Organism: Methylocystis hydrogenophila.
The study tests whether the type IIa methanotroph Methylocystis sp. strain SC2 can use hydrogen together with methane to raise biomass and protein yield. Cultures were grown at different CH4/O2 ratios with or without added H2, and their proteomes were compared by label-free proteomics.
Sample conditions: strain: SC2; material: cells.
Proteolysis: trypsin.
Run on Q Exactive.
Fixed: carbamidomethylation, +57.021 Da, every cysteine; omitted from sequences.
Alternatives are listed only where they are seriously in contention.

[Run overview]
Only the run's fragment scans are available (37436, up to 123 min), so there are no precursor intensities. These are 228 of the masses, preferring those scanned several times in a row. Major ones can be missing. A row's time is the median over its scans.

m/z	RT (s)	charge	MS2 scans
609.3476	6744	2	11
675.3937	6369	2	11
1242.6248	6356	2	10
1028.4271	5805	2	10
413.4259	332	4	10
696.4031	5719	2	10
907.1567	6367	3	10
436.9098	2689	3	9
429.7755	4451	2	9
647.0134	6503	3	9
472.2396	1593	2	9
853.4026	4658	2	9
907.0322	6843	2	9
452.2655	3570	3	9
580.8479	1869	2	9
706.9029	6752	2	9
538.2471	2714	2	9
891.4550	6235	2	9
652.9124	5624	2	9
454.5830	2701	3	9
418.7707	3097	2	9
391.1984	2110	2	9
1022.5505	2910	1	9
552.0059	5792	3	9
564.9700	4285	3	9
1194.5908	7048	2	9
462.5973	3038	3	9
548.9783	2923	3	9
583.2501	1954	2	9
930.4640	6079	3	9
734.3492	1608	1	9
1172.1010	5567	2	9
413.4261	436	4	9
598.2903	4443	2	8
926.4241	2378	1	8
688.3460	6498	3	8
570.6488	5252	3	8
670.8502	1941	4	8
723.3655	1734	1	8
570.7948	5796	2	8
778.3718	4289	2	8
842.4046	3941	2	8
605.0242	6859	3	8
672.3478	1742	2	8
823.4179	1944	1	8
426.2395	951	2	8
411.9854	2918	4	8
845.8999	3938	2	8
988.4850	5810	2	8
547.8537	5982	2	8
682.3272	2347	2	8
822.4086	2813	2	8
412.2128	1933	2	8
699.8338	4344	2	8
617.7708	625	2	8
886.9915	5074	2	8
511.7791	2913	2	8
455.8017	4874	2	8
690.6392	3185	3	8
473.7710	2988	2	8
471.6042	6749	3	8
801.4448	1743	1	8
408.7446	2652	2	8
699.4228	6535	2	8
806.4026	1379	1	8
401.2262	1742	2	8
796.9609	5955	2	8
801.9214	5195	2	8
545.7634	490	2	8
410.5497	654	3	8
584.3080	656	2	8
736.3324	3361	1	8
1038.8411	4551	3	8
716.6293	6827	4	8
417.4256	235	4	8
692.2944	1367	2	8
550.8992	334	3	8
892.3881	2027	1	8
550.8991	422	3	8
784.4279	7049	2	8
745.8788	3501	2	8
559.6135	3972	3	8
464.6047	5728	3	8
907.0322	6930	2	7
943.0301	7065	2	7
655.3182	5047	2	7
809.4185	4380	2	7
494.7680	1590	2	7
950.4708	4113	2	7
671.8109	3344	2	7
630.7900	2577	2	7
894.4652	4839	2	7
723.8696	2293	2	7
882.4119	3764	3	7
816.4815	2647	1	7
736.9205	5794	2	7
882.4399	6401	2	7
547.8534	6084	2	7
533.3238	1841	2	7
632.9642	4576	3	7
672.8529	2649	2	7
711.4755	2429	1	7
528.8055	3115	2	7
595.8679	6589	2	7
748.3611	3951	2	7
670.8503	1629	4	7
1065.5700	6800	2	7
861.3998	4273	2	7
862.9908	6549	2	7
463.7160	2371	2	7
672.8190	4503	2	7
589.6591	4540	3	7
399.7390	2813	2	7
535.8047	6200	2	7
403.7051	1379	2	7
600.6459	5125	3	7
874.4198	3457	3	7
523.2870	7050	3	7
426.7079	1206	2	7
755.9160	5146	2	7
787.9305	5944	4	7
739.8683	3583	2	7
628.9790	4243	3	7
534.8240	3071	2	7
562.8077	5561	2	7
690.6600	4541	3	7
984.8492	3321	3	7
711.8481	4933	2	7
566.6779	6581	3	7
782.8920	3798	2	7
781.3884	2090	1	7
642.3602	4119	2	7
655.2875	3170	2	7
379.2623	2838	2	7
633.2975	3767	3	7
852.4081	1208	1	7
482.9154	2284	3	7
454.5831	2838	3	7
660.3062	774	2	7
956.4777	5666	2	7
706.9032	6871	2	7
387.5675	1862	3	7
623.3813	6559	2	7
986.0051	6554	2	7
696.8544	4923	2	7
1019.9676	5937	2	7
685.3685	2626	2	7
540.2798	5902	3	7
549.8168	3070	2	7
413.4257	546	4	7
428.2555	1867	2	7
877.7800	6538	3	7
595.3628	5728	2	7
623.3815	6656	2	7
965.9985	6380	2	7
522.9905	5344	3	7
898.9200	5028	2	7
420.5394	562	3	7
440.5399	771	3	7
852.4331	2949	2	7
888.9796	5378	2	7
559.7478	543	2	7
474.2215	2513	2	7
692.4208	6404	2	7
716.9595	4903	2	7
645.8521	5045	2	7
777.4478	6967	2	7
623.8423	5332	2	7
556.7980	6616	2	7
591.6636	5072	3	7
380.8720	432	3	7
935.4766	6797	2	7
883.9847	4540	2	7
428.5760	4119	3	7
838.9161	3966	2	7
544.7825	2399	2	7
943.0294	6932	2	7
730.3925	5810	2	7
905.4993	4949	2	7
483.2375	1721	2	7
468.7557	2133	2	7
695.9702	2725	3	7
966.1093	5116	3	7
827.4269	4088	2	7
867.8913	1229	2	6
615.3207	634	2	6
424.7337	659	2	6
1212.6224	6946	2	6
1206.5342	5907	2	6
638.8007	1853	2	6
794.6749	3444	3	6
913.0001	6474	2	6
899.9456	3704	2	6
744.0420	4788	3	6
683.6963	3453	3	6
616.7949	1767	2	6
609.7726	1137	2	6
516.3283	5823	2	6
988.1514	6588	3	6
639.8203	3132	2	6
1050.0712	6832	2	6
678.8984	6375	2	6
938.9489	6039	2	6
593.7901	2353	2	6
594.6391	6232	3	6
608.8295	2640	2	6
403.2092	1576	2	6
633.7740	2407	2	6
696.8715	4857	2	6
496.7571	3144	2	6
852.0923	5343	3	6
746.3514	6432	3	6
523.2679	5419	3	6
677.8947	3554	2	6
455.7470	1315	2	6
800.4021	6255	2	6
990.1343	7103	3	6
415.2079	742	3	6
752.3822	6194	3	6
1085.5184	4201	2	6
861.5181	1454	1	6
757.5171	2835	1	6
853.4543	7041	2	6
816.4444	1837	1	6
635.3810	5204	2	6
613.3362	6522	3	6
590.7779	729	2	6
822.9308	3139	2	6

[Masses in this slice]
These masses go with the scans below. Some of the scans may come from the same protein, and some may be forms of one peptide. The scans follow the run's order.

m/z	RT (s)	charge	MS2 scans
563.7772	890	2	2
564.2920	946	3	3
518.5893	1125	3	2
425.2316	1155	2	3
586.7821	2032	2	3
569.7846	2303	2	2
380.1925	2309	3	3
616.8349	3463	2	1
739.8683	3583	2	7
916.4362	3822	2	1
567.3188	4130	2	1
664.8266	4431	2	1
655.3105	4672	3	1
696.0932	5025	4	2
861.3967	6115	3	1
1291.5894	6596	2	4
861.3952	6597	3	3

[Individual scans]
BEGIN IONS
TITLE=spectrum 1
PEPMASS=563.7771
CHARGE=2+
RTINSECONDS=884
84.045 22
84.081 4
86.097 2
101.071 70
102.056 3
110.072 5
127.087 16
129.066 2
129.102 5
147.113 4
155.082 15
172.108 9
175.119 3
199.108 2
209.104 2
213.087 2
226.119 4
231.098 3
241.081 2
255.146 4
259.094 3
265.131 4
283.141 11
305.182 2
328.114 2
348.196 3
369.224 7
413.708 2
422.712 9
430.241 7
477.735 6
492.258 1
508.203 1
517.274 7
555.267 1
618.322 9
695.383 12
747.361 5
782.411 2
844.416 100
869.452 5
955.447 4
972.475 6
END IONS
Candidates, best first:
1. GPQPETSPTGR (near certain)
Peak labels: 84.045 (imm. E-H2O) | 101.071 (imm. Q) | 102.056 (imm. E) | 127.087 (a2) | 155.082 (b2) | 175.119 (y1) | 199.108 (internal PT) | 213.087 (internal ET-H2O) | 226.119 (internal PQ) | 231.098 (internal ET) | 255.146 (a3) | 265.131 (b3-H2O) | 283.141 (b3) | 413.708 (y8-H2O++) | 422.712 (y8++) | 430.241 (y4) | 477.735 (y9-H2O++) | 517.274 (y5) | 555.267 (parent-NH3++) | 618.322 (y6) | 747.361 (y7) | 844.416 (y8) | 955.447 (y9-NH3) | 972.475 (y9)

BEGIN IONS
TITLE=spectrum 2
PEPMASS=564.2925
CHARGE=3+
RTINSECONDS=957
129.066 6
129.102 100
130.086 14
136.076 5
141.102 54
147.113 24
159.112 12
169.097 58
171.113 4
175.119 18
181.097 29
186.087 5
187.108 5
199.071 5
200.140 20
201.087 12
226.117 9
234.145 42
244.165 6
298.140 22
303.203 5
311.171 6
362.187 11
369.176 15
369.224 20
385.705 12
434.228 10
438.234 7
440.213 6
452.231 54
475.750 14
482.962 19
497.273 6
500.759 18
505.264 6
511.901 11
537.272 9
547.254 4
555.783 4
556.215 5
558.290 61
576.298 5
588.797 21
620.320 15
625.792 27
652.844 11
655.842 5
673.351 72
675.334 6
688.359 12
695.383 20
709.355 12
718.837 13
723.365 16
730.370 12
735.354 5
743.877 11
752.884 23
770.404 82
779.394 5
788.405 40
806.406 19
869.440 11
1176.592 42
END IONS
Candidates, best first: not identified

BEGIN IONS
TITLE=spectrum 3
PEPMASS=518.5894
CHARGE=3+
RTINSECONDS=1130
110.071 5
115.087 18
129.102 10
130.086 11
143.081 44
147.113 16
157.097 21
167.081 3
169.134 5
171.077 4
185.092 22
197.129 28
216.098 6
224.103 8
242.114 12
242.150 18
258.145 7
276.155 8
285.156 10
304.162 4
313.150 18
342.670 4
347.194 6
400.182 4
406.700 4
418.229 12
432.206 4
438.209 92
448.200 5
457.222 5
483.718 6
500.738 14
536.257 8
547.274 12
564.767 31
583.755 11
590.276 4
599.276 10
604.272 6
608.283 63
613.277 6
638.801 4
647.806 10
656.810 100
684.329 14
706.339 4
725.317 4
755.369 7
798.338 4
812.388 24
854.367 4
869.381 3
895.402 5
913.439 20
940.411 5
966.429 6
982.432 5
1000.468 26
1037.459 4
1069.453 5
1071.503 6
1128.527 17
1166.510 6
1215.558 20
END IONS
Candidates, best first:
1. AAVPSGASTGAHEAAEK (near certain)
Peak labels: 110.071 (imm. H) | 115.087 (a2) | 129.102 (y1-H2O) | 130.086 (y1-NH3) | 143.081 (b2) | 147.113 (y1) | 157.097 (internal PS-CO) | 167.081 (internal PS-H2O) | 169.134 (internal VP-CO) | 185.092 (internal PS) | 197.129 (internal VP) | 216.098 (internal SGA) | 224.103 (internal PSG-H2O) | 242.114 (internal PSG) | 242.150 (b3) | 258.145 (y2-H2O) | 276.155 (y2) | 313.150 (internal PSGA) | 342.670 (y6++) | 347.194 (y3) | 400.182 (internal PSGAS) | 406.700 (y8++) | 418.229 (y4) | 438.209 (y14+++) | 457.222 (y9++) | 500.738 (y10++) | 536.257 (y11++) | 547.274 (y5) | 564.767 (y12++) | 599.276 (y13-H2O++) | 608.283 (y13++) | 647.806 (y14-H2O++) | 656.810 (y14++) | 684.329 (y6) | 706.339 (y15++) | 755.369 (y7) | 812.388 (y8) | 913.439 (y9) | 1000.468 (y10) | 1071.503 (y11) | 1128.527 (y12) | 1215.558 (y13)

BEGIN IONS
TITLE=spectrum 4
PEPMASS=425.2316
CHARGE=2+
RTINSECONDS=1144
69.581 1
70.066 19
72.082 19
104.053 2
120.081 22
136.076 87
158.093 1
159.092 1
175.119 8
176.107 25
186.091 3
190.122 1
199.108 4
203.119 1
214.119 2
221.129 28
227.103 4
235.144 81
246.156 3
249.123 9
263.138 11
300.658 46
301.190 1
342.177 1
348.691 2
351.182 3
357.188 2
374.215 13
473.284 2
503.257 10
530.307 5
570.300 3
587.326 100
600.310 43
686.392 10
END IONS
Candidates, best first:
1. YVGGVQAR (near certain)
Peak labels: 72.082 (imm. V) | 136.076 (imm. Y) | 158.093 (y1-NH3) | 175.119 (y1) | 214.119 (internal VGG) | 235.144 (a2) | 246.156 (y2) | 263.138 (b2) | 342.177 (internal GGVQ) | 357.188 (y3-NH3) | 374.215 (y3) | 473.284 (y4) | 530.307 (y5) | 570.300 (y6-NH3) | 587.326 (y6) | 686.392 (y7)

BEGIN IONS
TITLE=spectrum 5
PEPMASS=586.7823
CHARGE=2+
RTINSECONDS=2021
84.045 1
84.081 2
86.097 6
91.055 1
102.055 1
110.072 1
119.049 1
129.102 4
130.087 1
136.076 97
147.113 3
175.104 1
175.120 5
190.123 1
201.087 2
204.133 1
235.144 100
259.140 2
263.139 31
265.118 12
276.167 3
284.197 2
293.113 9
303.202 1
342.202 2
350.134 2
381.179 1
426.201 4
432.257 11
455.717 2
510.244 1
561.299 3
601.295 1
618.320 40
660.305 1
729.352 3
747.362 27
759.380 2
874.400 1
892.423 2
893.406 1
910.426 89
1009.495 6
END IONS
Candidates, best first:
1. YVYEGEGVTR (near certain)
Peak labels: 84.045 (imm. E-H2O) | 102.055 (imm. E) | 136.076 (imm. Y) | 175.120 (y1) | 235.144 (a2) | 259.140 (y2-NH3) | 263.139 (b2) | 265.118 (internal YE-CO) | 276.167 (y2) | 293.113 (internal YE) | 350.134 (internal YEG) | 426.201 (b3) | 432.257 (y4) | 455.717 (y8++) | 561.299 (y5) | 601.295 (y6-NH3) | 618.320 (y6) | 729.352 (y7-H2O) | 747.362 (y7) | 892.423 (y8-H2O) | 893.406 (y8-NH3) | 910.426 (y8) | 1009.495 (y9)

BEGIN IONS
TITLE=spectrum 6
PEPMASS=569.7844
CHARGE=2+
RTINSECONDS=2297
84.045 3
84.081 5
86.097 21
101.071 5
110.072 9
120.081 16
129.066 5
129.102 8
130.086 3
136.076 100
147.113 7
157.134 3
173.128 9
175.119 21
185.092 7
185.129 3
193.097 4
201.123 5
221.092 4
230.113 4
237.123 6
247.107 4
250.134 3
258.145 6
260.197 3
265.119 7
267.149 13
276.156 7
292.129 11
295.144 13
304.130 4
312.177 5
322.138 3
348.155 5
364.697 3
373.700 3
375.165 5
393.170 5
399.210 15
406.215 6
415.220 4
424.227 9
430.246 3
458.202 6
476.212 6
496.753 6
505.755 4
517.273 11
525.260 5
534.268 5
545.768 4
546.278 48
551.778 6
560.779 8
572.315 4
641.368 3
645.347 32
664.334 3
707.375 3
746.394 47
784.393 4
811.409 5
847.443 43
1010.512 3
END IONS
Candidates, best first:
1. AGYTTVFSHR (near certain)
Peak labels: 101.071 (a2) | 110.072 (imm. H) | 120.081 (imm. F) | 129.066 (b2) | 136.076 (imm. Y) | 173.128 (internal TV-CO) | 175.119 (y1) | 193.097 (internal GY-CO) | 201.123 (internal TV) | 221.092 (internal GY) | 237.123 (internal YT-CO) | 247.107 (internal YT-H2O) | 265.119 (internal YT) | 292.129 (b3) | 304.130 (internal GYT-H2O) | 312.177 (y2) | 322.138 (internal GYT) | 364.697 (y6-H2O++) | 373.700 (y6++) | 375.165 (b4-H2O) | 399.210 (y3) | 415.220 (y7-H2O++) | 424.227 (y7++) | 476.212 (b5-H2O) | 496.753 (y8-H2O++) | 505.755 (y8++) | 525.260 (y9-H2O++) | 534.268 (y9++) | 546.278 (y4) | 560.779 (parent-H2O++) | 645.347 (y5) | 746.394 (y6) | 847.443 (y7) | 1010.512 (y8)

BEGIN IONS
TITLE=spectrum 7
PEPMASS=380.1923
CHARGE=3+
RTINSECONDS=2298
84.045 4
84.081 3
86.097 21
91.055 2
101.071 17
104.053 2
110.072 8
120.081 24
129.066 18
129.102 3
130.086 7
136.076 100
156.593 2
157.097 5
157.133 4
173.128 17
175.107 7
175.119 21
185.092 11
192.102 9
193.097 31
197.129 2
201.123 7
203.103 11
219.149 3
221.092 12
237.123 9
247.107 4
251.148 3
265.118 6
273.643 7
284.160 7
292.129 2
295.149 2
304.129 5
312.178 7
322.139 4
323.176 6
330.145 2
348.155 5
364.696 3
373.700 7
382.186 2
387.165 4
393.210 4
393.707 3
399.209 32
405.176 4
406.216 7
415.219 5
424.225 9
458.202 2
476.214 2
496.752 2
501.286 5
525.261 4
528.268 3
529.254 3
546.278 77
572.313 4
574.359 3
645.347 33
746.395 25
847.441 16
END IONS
The same neutral mass as scan 6, at another charge and at about the same time. The peaks in common include that scan's y2, y3, y4, y5, y6, y6++, y7 and y7++.
Candidates, best first:
1. AGYTTVFSHR (near certain)
Peak labels: 101.071 (a2) | 110.072 (imm. H) | 120.081 (imm. F) | 129.066 (b2) | 136.076 (imm. Y) | 156.593 (y2++) | 173.128 (internal TV-CO) | 175.107 (internal TT-CO) | 175.119 (y1) | 185.092 (internal TT-H2O) | 193.097 (internal GY-CO) | 201.123 (internal TV) | 203.103 (internal TT) | 221.092 (internal GY) | 237.123 (internal YT-CO) | 247.107 (internal YT-H2O) | 265.118 (internal YT) | 273.643 (y4++) | 292.129 (b3) | 295.149 (y2-NH3) | 304.129 (internal GYT-H2O) | 312.178 (y2) | 322.139 (internal GYT) | 323.176 (y5++) | 364.696 (y6-H2O++) | 373.700 (y6++) | 382.186 (y3-NH3) | 399.209 (y3) | 415.219 (y7-H2O++) | 424.225 (y7++) | 476.214 (b5-H2O) | 496.752 (y8-H2O++) | 525.261 (y9-H2O++) | 528.268 (y4-H2O) | 529.254 (y4-NH3) | 546.278 (y4) | 645.347 (y5) | 746.395 (y6) | 847.441 (y7)

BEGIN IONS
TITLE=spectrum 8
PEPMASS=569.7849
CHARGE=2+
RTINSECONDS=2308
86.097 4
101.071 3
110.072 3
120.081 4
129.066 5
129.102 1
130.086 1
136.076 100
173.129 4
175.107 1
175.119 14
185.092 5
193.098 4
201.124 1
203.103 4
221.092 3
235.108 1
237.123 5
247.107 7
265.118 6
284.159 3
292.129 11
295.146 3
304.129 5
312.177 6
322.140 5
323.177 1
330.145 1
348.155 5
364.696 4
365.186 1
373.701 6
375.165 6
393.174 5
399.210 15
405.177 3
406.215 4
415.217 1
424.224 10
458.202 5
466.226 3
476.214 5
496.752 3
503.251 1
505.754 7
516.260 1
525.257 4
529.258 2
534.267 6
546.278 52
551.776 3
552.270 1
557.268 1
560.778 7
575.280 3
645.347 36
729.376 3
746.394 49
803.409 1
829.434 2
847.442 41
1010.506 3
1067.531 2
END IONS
The same neutral mass as scan 7, in a different charge state and at about the same time. Recurring here: scan 7's y3, y4, y5, y5++, y6, y6++, y7 and y7++.
Candidates, best first:
1. AGYTTVFSHR (near certain)
Peak labels: 101.071 (a2) | 110.072 (imm. H) | 120.081 (imm. F) | 129.066 (b2) | 136.076 (imm. Y) | 173.129 (internal TV-CO) | 175.107 (internal TT-CO) | 175.119 (y1) | 185.092 (internal TT-H2O) | 193.098 (internal GY-CO) | 201.124 (internal TV) | 203.103 (internal TT) | 221.092 (internal GY) | 235.108 (internal FS) | 237.123 (internal YT-CO) | 247.107 (internal YT-H2O) | 265.118 (internal YT) | 292.129 (b3) | 304.129 (internal GYT-H2O) | 312.177 (y2) | 322.140 (internal GYT) | 323.177 (y5++) | 364.696 (y6-H2O++) | 365.186 (y6-NH3++) | 373.701 (y6++) | 375.165 (b4-H2O) | 393.174 (b4) | 399.210 (y3) | 415.217 (y7-H2O++) | 424.224 (y7++) | 476.214 (b5-H2O) | 496.752 (y8-H2O++) | 505.754 (y8++) | 525.257 (y9-H2O++) | 534.267 (y9++) | 546.278 (y4) | 560.778 (parent-H2O++) | 575.280 (b6-H2O) | 645.347 (y5) | 746.394 (y6) | 829.434 (y7-H2O) | 847.442 (y7) | 1010.506 (y8) | 1067.531 (y9)

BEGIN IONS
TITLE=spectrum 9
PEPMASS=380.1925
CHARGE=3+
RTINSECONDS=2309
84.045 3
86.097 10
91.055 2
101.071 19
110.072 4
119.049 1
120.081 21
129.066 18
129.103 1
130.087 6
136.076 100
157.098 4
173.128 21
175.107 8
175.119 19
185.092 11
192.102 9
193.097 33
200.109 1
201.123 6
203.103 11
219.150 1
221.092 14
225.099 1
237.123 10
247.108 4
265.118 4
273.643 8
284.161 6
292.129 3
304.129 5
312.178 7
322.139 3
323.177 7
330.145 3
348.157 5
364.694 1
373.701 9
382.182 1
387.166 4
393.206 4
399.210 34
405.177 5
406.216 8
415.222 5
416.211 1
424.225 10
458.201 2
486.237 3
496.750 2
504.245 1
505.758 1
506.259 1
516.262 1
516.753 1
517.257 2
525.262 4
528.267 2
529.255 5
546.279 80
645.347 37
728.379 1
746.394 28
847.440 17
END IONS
The same neutral mass as scan 8, at another charge and at about the same time. The peaks in common include scan 8's y4, y5, y5++, y6, y6++, y7, y7++ and y8++.
Candidates, best first:
1. AGYTTVFSHR (near certain)
Peak labels: 101.071 (a2) | 110.072 (imm. H) | 120.081 (imm. F) | 129.066 (b2) | 136.076 (imm. Y) | 173.128 (internal TV-CO) | 175.107 (internal TT-CO) | 175.119 (y1) | 185.092 (internal TT-H2O) | 193.097 (internal GY-CO) | 200.109 (y3++) | 201.123 (internal TV) | 203.103 (internal TT) | 221.092 (internal GY) | 225.099 (internal SH) | 237.123 (internal YT-CO) | 247.108 (internal YT-H2O) | 265.118 (internal YT) | 273.643 (y4++) | 292.129 (b3) | 304.129 (internal GYT-H2O) | 312.178 (y2) | 322.139 (internal GYT) | 323.177 (y5++) | 364.694 (y6-H2O++) | 373.701 (y6++) | 382.182 (y3-NH3) | 399.210 (y3) | 415.222 (y7-H2O++) | 424.225 (y7++) | 496.750 (y8-H2O++) | 505.758 (y8++) | 506.259 (y8++ 13C) | 525.262 (y9-H2O++) | 528.267 (y4-H2O) | 529.255 (y4-NH3) | 546.279 (y4) | 645.347 (y5) | 728.379 (y6-H2O) | 746.394 (y6) | 847.440 (y7)

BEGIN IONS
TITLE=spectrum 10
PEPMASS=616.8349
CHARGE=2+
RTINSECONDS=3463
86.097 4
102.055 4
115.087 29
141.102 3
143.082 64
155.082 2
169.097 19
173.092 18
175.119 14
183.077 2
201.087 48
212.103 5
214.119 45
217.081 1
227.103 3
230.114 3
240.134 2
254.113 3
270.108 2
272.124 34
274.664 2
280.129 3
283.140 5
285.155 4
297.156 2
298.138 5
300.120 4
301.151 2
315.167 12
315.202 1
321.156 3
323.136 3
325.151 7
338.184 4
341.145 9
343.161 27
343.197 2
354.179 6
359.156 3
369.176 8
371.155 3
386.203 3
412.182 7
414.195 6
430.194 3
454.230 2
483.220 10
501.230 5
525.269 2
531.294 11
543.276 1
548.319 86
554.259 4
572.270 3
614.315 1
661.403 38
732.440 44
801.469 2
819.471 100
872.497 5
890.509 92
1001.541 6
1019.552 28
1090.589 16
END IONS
Candidates, best first:
1. AAAEASALPLYR (near certain)
Peak labels: 86.097 (imm. L/I) | 102.055 (imm. E) | 115.087 (a2) | 143.082 (b2) | 173.092 (internal AE-CO) | 175.119 (y1) | 183.077 (internal AE-H2O) | 201.087 (internal AE) | 212.103 (internal ASA-H2O) | 214.119 (b3) | 230.114 (internal ASA) | 254.113 (internal AAE-H2O) | 272.124 (internal AAE) | 315.167 (a4) | 321.156 (y2-NH3) | 325.151 (b4-H2O) | 338.184 (y2) | 343.161 (b4) | 343.197 (internal ASAL) | 359.156 (internal AEAS) | 386.203 (a5) | 414.195 (b5) | 483.220 (b6-H2O) | 501.230 (b6) | 531.294 (y4-NH3) | 548.319 (y4) | 554.259 (b7-H2O) | 572.270 (b7) | 661.403 (y5) | 732.440 (y6) | 801.469 (y7-H2O) | 819.471 (y7) | 872.497 (y8-H2O) | 890.509 (y8) | 1001.541 (y9-H2O) | 1019.552 (y9) | 1090.589 (y10)

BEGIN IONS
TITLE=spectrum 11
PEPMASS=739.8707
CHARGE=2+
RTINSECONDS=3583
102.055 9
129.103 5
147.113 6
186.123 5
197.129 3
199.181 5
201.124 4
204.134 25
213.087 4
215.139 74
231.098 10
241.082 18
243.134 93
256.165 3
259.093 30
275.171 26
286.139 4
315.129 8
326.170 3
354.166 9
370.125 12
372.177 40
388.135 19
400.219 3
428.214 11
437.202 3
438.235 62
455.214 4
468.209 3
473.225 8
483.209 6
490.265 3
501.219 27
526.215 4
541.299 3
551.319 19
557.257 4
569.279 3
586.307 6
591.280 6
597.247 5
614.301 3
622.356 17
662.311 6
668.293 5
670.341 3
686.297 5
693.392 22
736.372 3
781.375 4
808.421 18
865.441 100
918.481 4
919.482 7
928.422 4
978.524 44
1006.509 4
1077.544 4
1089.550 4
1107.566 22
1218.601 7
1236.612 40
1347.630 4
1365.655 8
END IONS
Candidates, best first:
1. IEEELGDAAIYAGK (near certain)
Peak labels: 102.055 (imm. E) | 129.103 (y1-H2O) | 147.113 (y1) | 186.123 (y2-H2O) | 204.134 (y2) | 215.139 (a2) | 231.098 (internal EE-CO) | 241.082 (internal EE-H2O) | 243.134 (b2) | 256.165 (internal AAI) | 259.093 (internal EE) | 275.171 (y3) | 286.139 (internal LGD) | 315.129 (internal GDAA) | 354.166 (b3-H2O) | 370.125 (internal EEE-H2O) | 372.177 (b3) | 388.135 (internal EEE) | 438.235 (y4) | 473.225 (a4) | 483.209 (b4-H2O) | 501.219 (b4) | 551.319 (y5) | 586.307 (a5) | 614.301 (b5) | 622.356 (y6) | 693.392 (y7) | 808.421 (y8) | 865.441 (y9) | 928.422 (b9) | 978.524 (y10) | 1089.550 (y11-H2O) | 1107.566 (y11) | 1218.601 (y12-H2O) | 1236.612 (y12) | 1365.655 (y13)

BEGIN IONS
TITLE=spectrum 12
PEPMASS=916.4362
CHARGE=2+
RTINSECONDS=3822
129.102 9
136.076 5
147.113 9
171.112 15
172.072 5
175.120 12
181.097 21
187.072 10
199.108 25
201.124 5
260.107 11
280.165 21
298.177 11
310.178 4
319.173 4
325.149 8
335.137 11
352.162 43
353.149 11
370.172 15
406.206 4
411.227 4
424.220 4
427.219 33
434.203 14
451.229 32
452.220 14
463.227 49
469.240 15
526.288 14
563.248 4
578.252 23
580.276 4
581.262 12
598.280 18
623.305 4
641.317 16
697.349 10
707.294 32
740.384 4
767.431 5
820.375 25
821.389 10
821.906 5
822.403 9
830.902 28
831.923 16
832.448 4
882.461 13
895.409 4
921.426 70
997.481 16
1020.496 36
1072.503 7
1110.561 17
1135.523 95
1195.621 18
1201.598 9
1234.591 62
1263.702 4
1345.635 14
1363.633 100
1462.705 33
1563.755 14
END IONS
Candidates, best first:
1. GNPTVEVDVTLEDGSSGR (near certain)
Peak labels: 171.112 (internal PT-CO) | 172.072 (b2) | 175.120 (y1) | 181.097 (internal PT-H2O) | 199.108 (internal PT) | 201.124 (internal TV) | 280.165 (internal PTV-H2O) | 298.177 (internal PTV) | 319.173 (y3) | 352.162 (b4-H2O) | 353.149 (b4-NH3) | 370.172 (b4) | 406.206 (y4) | 427.219 (internal PTVE) | 451.229 (b5-H2O) | 463.227 (y5) | 469.240 (b5) | 526.288 (internal PTVEV) | 578.252 (y6) | 580.276 (b6-H2O) | 581.262 (b6-NH3) | 598.280 (b6) | 641.317 (internal PTVEVD) | 697.349 (b7) | 707.294 (y7) | 820.375 (y8) | 821.906 (y16-H2O++) | 822.403 (y16-H2O++ 13C) | 830.902 (y16++) | 921.426 (y9) | 1020.496 (y10) | 1135.523 (y11) | 1234.591 (y12) | 1345.635 (y13-H2O) | 1363.633 (y13) | 1462.705 (y14) | 1563.755 (y15)

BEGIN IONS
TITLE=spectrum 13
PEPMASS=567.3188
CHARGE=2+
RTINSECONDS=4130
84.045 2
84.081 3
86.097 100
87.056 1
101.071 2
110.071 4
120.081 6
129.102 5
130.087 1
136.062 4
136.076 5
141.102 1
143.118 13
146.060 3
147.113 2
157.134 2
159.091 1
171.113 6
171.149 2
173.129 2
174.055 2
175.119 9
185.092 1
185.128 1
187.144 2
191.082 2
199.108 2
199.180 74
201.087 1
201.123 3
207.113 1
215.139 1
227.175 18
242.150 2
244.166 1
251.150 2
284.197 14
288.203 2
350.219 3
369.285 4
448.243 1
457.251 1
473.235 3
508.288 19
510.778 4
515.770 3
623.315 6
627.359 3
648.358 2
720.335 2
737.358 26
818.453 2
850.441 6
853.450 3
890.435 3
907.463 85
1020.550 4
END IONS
Candidates, best first:
1. LIGINDGYLR (near certain)
Peak labels: 86.097 (imm. L/I) | 87.056 (imm. N) | 136.076 (imm. Y) | 143.118 (internal IG-CO) | 171.113 (internal IG) | 175.119 (y1) | 199.180 (a2) | 227.175 (b2) | 284.197 (b3) | 288.203 (y2) | 508.288 (y4) | 510.778 (y9++) | 623.315 (y5) | 720.335 (y6-NH3) | 737.358 (y6) | 850.441 (y7) | 890.435 (y8-NH3) | 907.463 (y8) | 1020.550 (y9)

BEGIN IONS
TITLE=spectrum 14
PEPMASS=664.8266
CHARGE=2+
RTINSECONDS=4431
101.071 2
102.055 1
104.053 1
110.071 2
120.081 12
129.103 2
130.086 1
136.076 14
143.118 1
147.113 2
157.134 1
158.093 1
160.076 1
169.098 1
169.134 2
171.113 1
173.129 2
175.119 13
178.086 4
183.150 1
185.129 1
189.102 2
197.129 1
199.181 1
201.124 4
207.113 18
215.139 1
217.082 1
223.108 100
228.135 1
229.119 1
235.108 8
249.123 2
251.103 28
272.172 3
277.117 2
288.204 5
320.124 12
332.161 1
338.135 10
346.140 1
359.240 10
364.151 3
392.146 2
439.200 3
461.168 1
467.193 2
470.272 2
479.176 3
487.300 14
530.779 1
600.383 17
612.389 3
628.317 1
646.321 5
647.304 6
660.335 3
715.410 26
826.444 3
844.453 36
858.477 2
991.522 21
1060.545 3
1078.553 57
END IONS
Candidates, best first:
1. SYSFEDIQALR (near certain)
Peak labels: 101.071 (imm. Q) | 102.055 (imm. E) | 120.081 (imm. F) | 136.076 (imm. Y) | 157.134 (internal AL-CO) | 158.093 (y1-NH3) | 175.119 (y1) | 185.129 (internal AL) | 201.124 (internal DI-CO) | 207.113 (internal SF-CO) | 223.108 (a2) | 229.119 (internal DI) | 235.108 (internal SF) | 249.123 (internal FE-CO) | 251.103 (b2) | 277.117 (internal FE) | 288.204 (y2) | 320.124 (b3-H2O) | 338.135 (b3) | 346.140 (internal SFE-H2O) | 359.240 (y3) | 364.151 (internal SFE) | 392.146 (internal FED) | 467.193 (b4-H2O) | 470.272 (y4-NH3) | 479.176 (internal SFED) | 487.300 (y4) | 530.779 (y9-H2O++) | 600.383 (y5) | 715.410 (y6) | 826.444 (y7-H2O) | 844.453 (y7) | 991.522 (y8) | 1060.545 (y9-H2O) | 1078.553 (y9)

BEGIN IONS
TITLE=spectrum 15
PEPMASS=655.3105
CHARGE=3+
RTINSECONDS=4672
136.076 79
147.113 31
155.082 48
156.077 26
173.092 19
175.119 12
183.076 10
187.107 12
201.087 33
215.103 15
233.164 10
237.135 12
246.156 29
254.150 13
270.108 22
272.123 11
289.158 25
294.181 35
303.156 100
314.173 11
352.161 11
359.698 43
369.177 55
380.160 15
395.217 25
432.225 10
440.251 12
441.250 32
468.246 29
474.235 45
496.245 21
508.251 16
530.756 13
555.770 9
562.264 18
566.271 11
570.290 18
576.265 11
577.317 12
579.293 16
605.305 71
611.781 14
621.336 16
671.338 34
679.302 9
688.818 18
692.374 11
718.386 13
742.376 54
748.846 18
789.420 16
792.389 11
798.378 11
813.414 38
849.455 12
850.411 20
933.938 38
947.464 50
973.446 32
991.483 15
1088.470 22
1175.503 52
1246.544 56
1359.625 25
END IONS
Candidates, best first:
1. PGVDVHLASDCAATEFFK (near certain)
Peak labels: 147.113 (y1) | 155.082 (b2) | 173.092 (internal AT) | 187.107 (internal VD-CO) | 215.103 (internal VD) | 237.135 (internal VH) | 254.150 (b3) | 272.123 (internal GVD) | 294.181 (y2) | 303.156 (b6++) | 314.173 (internal VDV) | 352.161 (internal DVH) | 359.698 (b7++) | 369.177 (b4) | 395.217 (b8++) | 440.251 (a5) | 441.250 (y3) | 468.246 (b5) | 496.245 (b10++) | 570.290 (y4) | 576.265 (b11++) | 605.305 (b6) | 611.781 (b12++) | 671.338 (y5) | 688.818 (b14-H2O++) | 718.386 (b7) | 742.376 (y6) | 748.846 (y13++) | 789.420 (b8) | 798.378 (y14++) | 813.414 (y7) | 933.938 (y17++) | 973.446 (y8) | 991.483 (b10) | 1088.470 (y9) | 1175.503 (y10) | 1246.544 (y11) | 1359.625 (y12)

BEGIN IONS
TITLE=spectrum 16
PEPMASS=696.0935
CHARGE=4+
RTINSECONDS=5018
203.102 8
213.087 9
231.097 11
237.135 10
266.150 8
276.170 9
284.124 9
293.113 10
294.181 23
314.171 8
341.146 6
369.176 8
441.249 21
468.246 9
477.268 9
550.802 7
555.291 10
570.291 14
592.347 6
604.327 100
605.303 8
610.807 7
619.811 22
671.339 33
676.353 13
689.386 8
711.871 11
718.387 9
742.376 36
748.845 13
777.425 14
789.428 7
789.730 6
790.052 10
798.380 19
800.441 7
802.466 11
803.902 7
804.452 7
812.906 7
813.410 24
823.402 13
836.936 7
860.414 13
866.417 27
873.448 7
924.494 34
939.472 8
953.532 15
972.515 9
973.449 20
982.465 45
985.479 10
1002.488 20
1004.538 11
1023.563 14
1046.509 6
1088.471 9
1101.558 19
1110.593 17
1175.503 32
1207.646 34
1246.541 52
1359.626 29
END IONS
Relative to scan 15, the neutral mass is about 817.44 Da heavier. The peaks in common include that scan's y7, y8, y9, y10, y11, y12, y13++ and y14++. Moved by the same mass, divided by the ion's charge: scan 15's b2 to 972.515 (b10 here), b6++ to 711.871 (b14++ here).
Candidates, best first:
1. AIETAGFKPGVDVHLASDCAATEFFK (near certain)
Peak labels: 203.102 (internal ET-CO) | 213.087 (internal ET-H2O) | 231.097 (internal ET) | 237.135 (internal VH) | 276.170 (y2-H2O) | 294.181 (y2) | 314.171 (b3) | 369.176 (internal PGVD) | 441.249 (y3) | 468.246 (b5-H2O) | 570.291 (y4) | 605.303 (internal PGVDVH) | 671.339 (y5) | 711.871 (b14++) | 742.376 (y6) | 748.845 (y13++) | 798.380 (y14++) | 813.410 (y7) | 823.402 (y23+++) | 866.417 (y24+++) | 972.515 (b10) | 973.449 (y8) | 982.465 (y18++) | 1046.509 (y19++) | 1088.471 (y9) | 1175.503 (y10) | 1246.541 (y11) | 1359.626 (y12)

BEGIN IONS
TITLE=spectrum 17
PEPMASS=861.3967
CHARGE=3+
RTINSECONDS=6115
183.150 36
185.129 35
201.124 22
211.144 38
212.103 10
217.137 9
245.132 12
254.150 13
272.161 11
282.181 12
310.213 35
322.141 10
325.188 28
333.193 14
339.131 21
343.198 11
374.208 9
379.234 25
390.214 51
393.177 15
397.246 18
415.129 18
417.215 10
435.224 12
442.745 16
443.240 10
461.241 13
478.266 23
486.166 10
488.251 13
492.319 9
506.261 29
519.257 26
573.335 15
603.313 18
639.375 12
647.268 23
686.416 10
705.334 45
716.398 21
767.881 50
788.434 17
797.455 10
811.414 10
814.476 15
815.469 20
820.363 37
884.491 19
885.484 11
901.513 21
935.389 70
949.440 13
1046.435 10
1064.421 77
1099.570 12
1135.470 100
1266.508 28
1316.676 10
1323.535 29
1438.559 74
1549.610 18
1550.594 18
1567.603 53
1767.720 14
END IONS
Candidates, best first:
1. LASAYPIVSIEDGMAEDDWEGWK (near certain)
Peak labels: 183.150 (internal PI-CO) | 185.129 (b2) | 201.124 (internal SI) | 211.144 (internal PI) | 254.150 (b3-H2O) | 272.161 (b3) | 310.213 (internal PIV) | 322.141 (internal SAY) | 325.188 (b4-H2O) | 333.193 (y2) | 343.198 (b4) | 374.208 (internal YPI) | 390.214 (y3) | 393.177 (internal ASAY) | 397.246 (internal PIVS) | 478.266 (a5) | 488.251 (b5-H2O) | 506.261 (b5) | 519.257 (y4) | 603.313 (b6) | 639.375 (internal PIVSIE) | 705.334 (y5) | 716.398 (b7) | 797.455 (b8-H2O) | 815.469 (b8) | 820.363 (y6) | 884.491 (b9-H2O) | 935.389 (y7) | 1135.470 (y9) | 1266.508 (y10) | 1316.676 (b13) | 1323.535 (y11) | 1438.559 (y12) | 1567.603 (y13) | 1767.720 (y15)

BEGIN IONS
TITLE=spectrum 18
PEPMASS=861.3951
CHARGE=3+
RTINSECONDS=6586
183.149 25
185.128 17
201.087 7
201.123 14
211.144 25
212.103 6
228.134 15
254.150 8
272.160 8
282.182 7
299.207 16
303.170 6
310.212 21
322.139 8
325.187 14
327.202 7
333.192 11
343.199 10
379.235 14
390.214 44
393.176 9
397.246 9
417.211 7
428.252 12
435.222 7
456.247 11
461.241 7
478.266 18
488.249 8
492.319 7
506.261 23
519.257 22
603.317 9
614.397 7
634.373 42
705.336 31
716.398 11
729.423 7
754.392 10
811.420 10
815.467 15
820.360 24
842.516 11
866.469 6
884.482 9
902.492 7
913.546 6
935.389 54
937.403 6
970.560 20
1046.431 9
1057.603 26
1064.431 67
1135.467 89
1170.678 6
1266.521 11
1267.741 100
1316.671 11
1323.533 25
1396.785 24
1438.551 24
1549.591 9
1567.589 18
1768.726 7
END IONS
Same precursor as scan 17, but 8 min later. Recurring here: that scan's y5, y6, y7, y9, y10, y11, y12 and y13.
Candidates, best first:
1. LASAYPIVSIEDGMAEDDWEGWK (near certain)
Peak labels: 183.149 (internal PI-CO) | 185.128 (b2) | 201.087 (internal AE) | 201.123 (internal SI) | 211.144 (internal PI) | 254.150 (b3-H2O) | 272.160 (b3) | 310.212 (internal PIV) | 322.139 (internal SAY) | 325.187 (b4-H2O) | 333.192 (y2) | 343.199 (b4) | 390.214 (y3) | 393.176 (internal ASAY) | 397.246 (internal PIVS) | 478.266 (a5) | 488.249 (b5-H2O) | 506.261 (b5) | 519.257 (y4) | 603.317 (b6) | 705.336 (y5) | 716.398 (b7) | 815.467 (b8) | 820.360 (y6) | 884.482 (b9-H2O) | 902.492 (b9) | 935.389 (y7) | 1046.431 (y8-H2O) | 1064.431 (y8) | 1135.467 (y9) | 1266.521 (y10) | 1316.671 (b13) | 1323.533 (y11) | 1438.551 (y12) | 1549.591 (y13-H2O) | 1567.589 (y13)

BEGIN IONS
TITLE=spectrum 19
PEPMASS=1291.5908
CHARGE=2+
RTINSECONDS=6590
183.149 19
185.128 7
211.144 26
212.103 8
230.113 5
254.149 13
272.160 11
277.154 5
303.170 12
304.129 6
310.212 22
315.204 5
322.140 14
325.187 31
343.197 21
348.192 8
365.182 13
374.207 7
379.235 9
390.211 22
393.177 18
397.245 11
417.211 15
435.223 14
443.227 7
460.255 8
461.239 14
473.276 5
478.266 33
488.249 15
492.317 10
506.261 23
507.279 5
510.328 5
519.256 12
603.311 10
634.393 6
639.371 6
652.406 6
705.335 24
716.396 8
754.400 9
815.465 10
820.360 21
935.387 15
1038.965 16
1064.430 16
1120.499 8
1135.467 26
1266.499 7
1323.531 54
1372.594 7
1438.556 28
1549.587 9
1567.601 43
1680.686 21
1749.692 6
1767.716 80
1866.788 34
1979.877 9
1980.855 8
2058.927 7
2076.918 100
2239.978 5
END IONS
The same neutral mass as scan 17, at another charge, but 8 min later. Recurring here: scan 17's y6, y7, y9, y10, y11, y12, y13 and y15.
Candidates, best first:
1. LASAYPIVSIEDGMAEDDWEGWK (near certain)
Peak labels: 183.149 (internal PI-CO) | 185.128 (b2) | 211.144 (internal PI) | 212.103 (internal ASA-H2O) | 230.113 (internal ASA) | 254.149 (b3-H2O) | 272.160 (b3) | 304.129 (internal SAY-H2O) | 310.212 (internal PIV) | 315.204 (a4) | 322.140 (internal SAY) | 325.187 (b4-H2O) | 343.197 (b4) | 374.207 (internal YPI) | 390.211 (y3) | 393.177 (internal ASAY) | 397.245 (internal PIVS) | 473.276 (internal YPIV) | 478.266 (a5) | 488.249 (b5-H2O) | 506.261 (b5) | 510.328 (internal PIVSI) | 519.256 (y4) | 603.311 (b6) | 639.371 (internal PIVSIE) | 705.335 (y5) | 716.396 (b7) | 815.465 (b8) | 820.360 (y6) | 935.387 (y7) | 1038.965 (y18++) | 1064.430 (y8) | 1120.499 (y19++) | 1135.467 (y9) | 1266.499 (y10) | 1323.531 (y11) | 1438.556 (y12) | 1549.587 (y13-H2O) | 1567.601 (y13) | 1680.686 (y14) | 1749.692 (y15-H2O) | 1767.716 (y15) | 1866.788 (y16) | 1979.877 (y17) | 2076.918 (y18) | 2239.978 (y19)

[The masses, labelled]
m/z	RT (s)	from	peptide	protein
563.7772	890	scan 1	GPQPETSPTGR	repA
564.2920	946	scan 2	unlabelled	-
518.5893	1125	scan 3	AAVPSGASTGAHEAAEK	eno
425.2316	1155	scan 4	YVGGVQAR	eno
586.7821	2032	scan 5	YVYEGEGVTR	eno
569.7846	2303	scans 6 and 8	AGYTTVFSHR	eno
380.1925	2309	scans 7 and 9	AGYTTVFSHR	eno
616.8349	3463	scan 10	AAAEASALPLYR	eno
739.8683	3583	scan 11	IEEELGDAAIYAGK	eno
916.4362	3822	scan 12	GNPTVEVDVTLEDGSSGR	eno
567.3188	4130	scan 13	LIGINDGYLR	repA
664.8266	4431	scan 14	SYSFEDIQALR	repA
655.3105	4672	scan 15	PGVDVHLASDCAATEFFK	eno
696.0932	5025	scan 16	AIETAGFKPGVDVHLASDCAATEFFK	eno
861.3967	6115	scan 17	LASAYPIVSIEDGMAEDDWEGWK	eno
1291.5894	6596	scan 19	LASAYPIVSIEDGMAEDDWEGWK	eno
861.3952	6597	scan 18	LASAYPIVSIEDGMAEDDWEGWK	eno

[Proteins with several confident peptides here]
- Scans 1, 13 and 14: 3 peptides of Plasmid partitioning protein RepA (repA, A0ABX6ENY1, Methylocystis rosea). These scans cover residues 43-52, 60-70 and 72-82 of its 388 residues.
- Scans 3, 4, 5, 6, 7, 8, 9, 10, 11, 12, 15, 16, 17, 18 and 19: 10 peptides of Enolase (eno, A0A3G8M187, Methylocystis rosea). These scans cover residues 17-51, 121-140, 225-250, 254-263, 275-297, 357-366 and 407-420 of its 427 residues.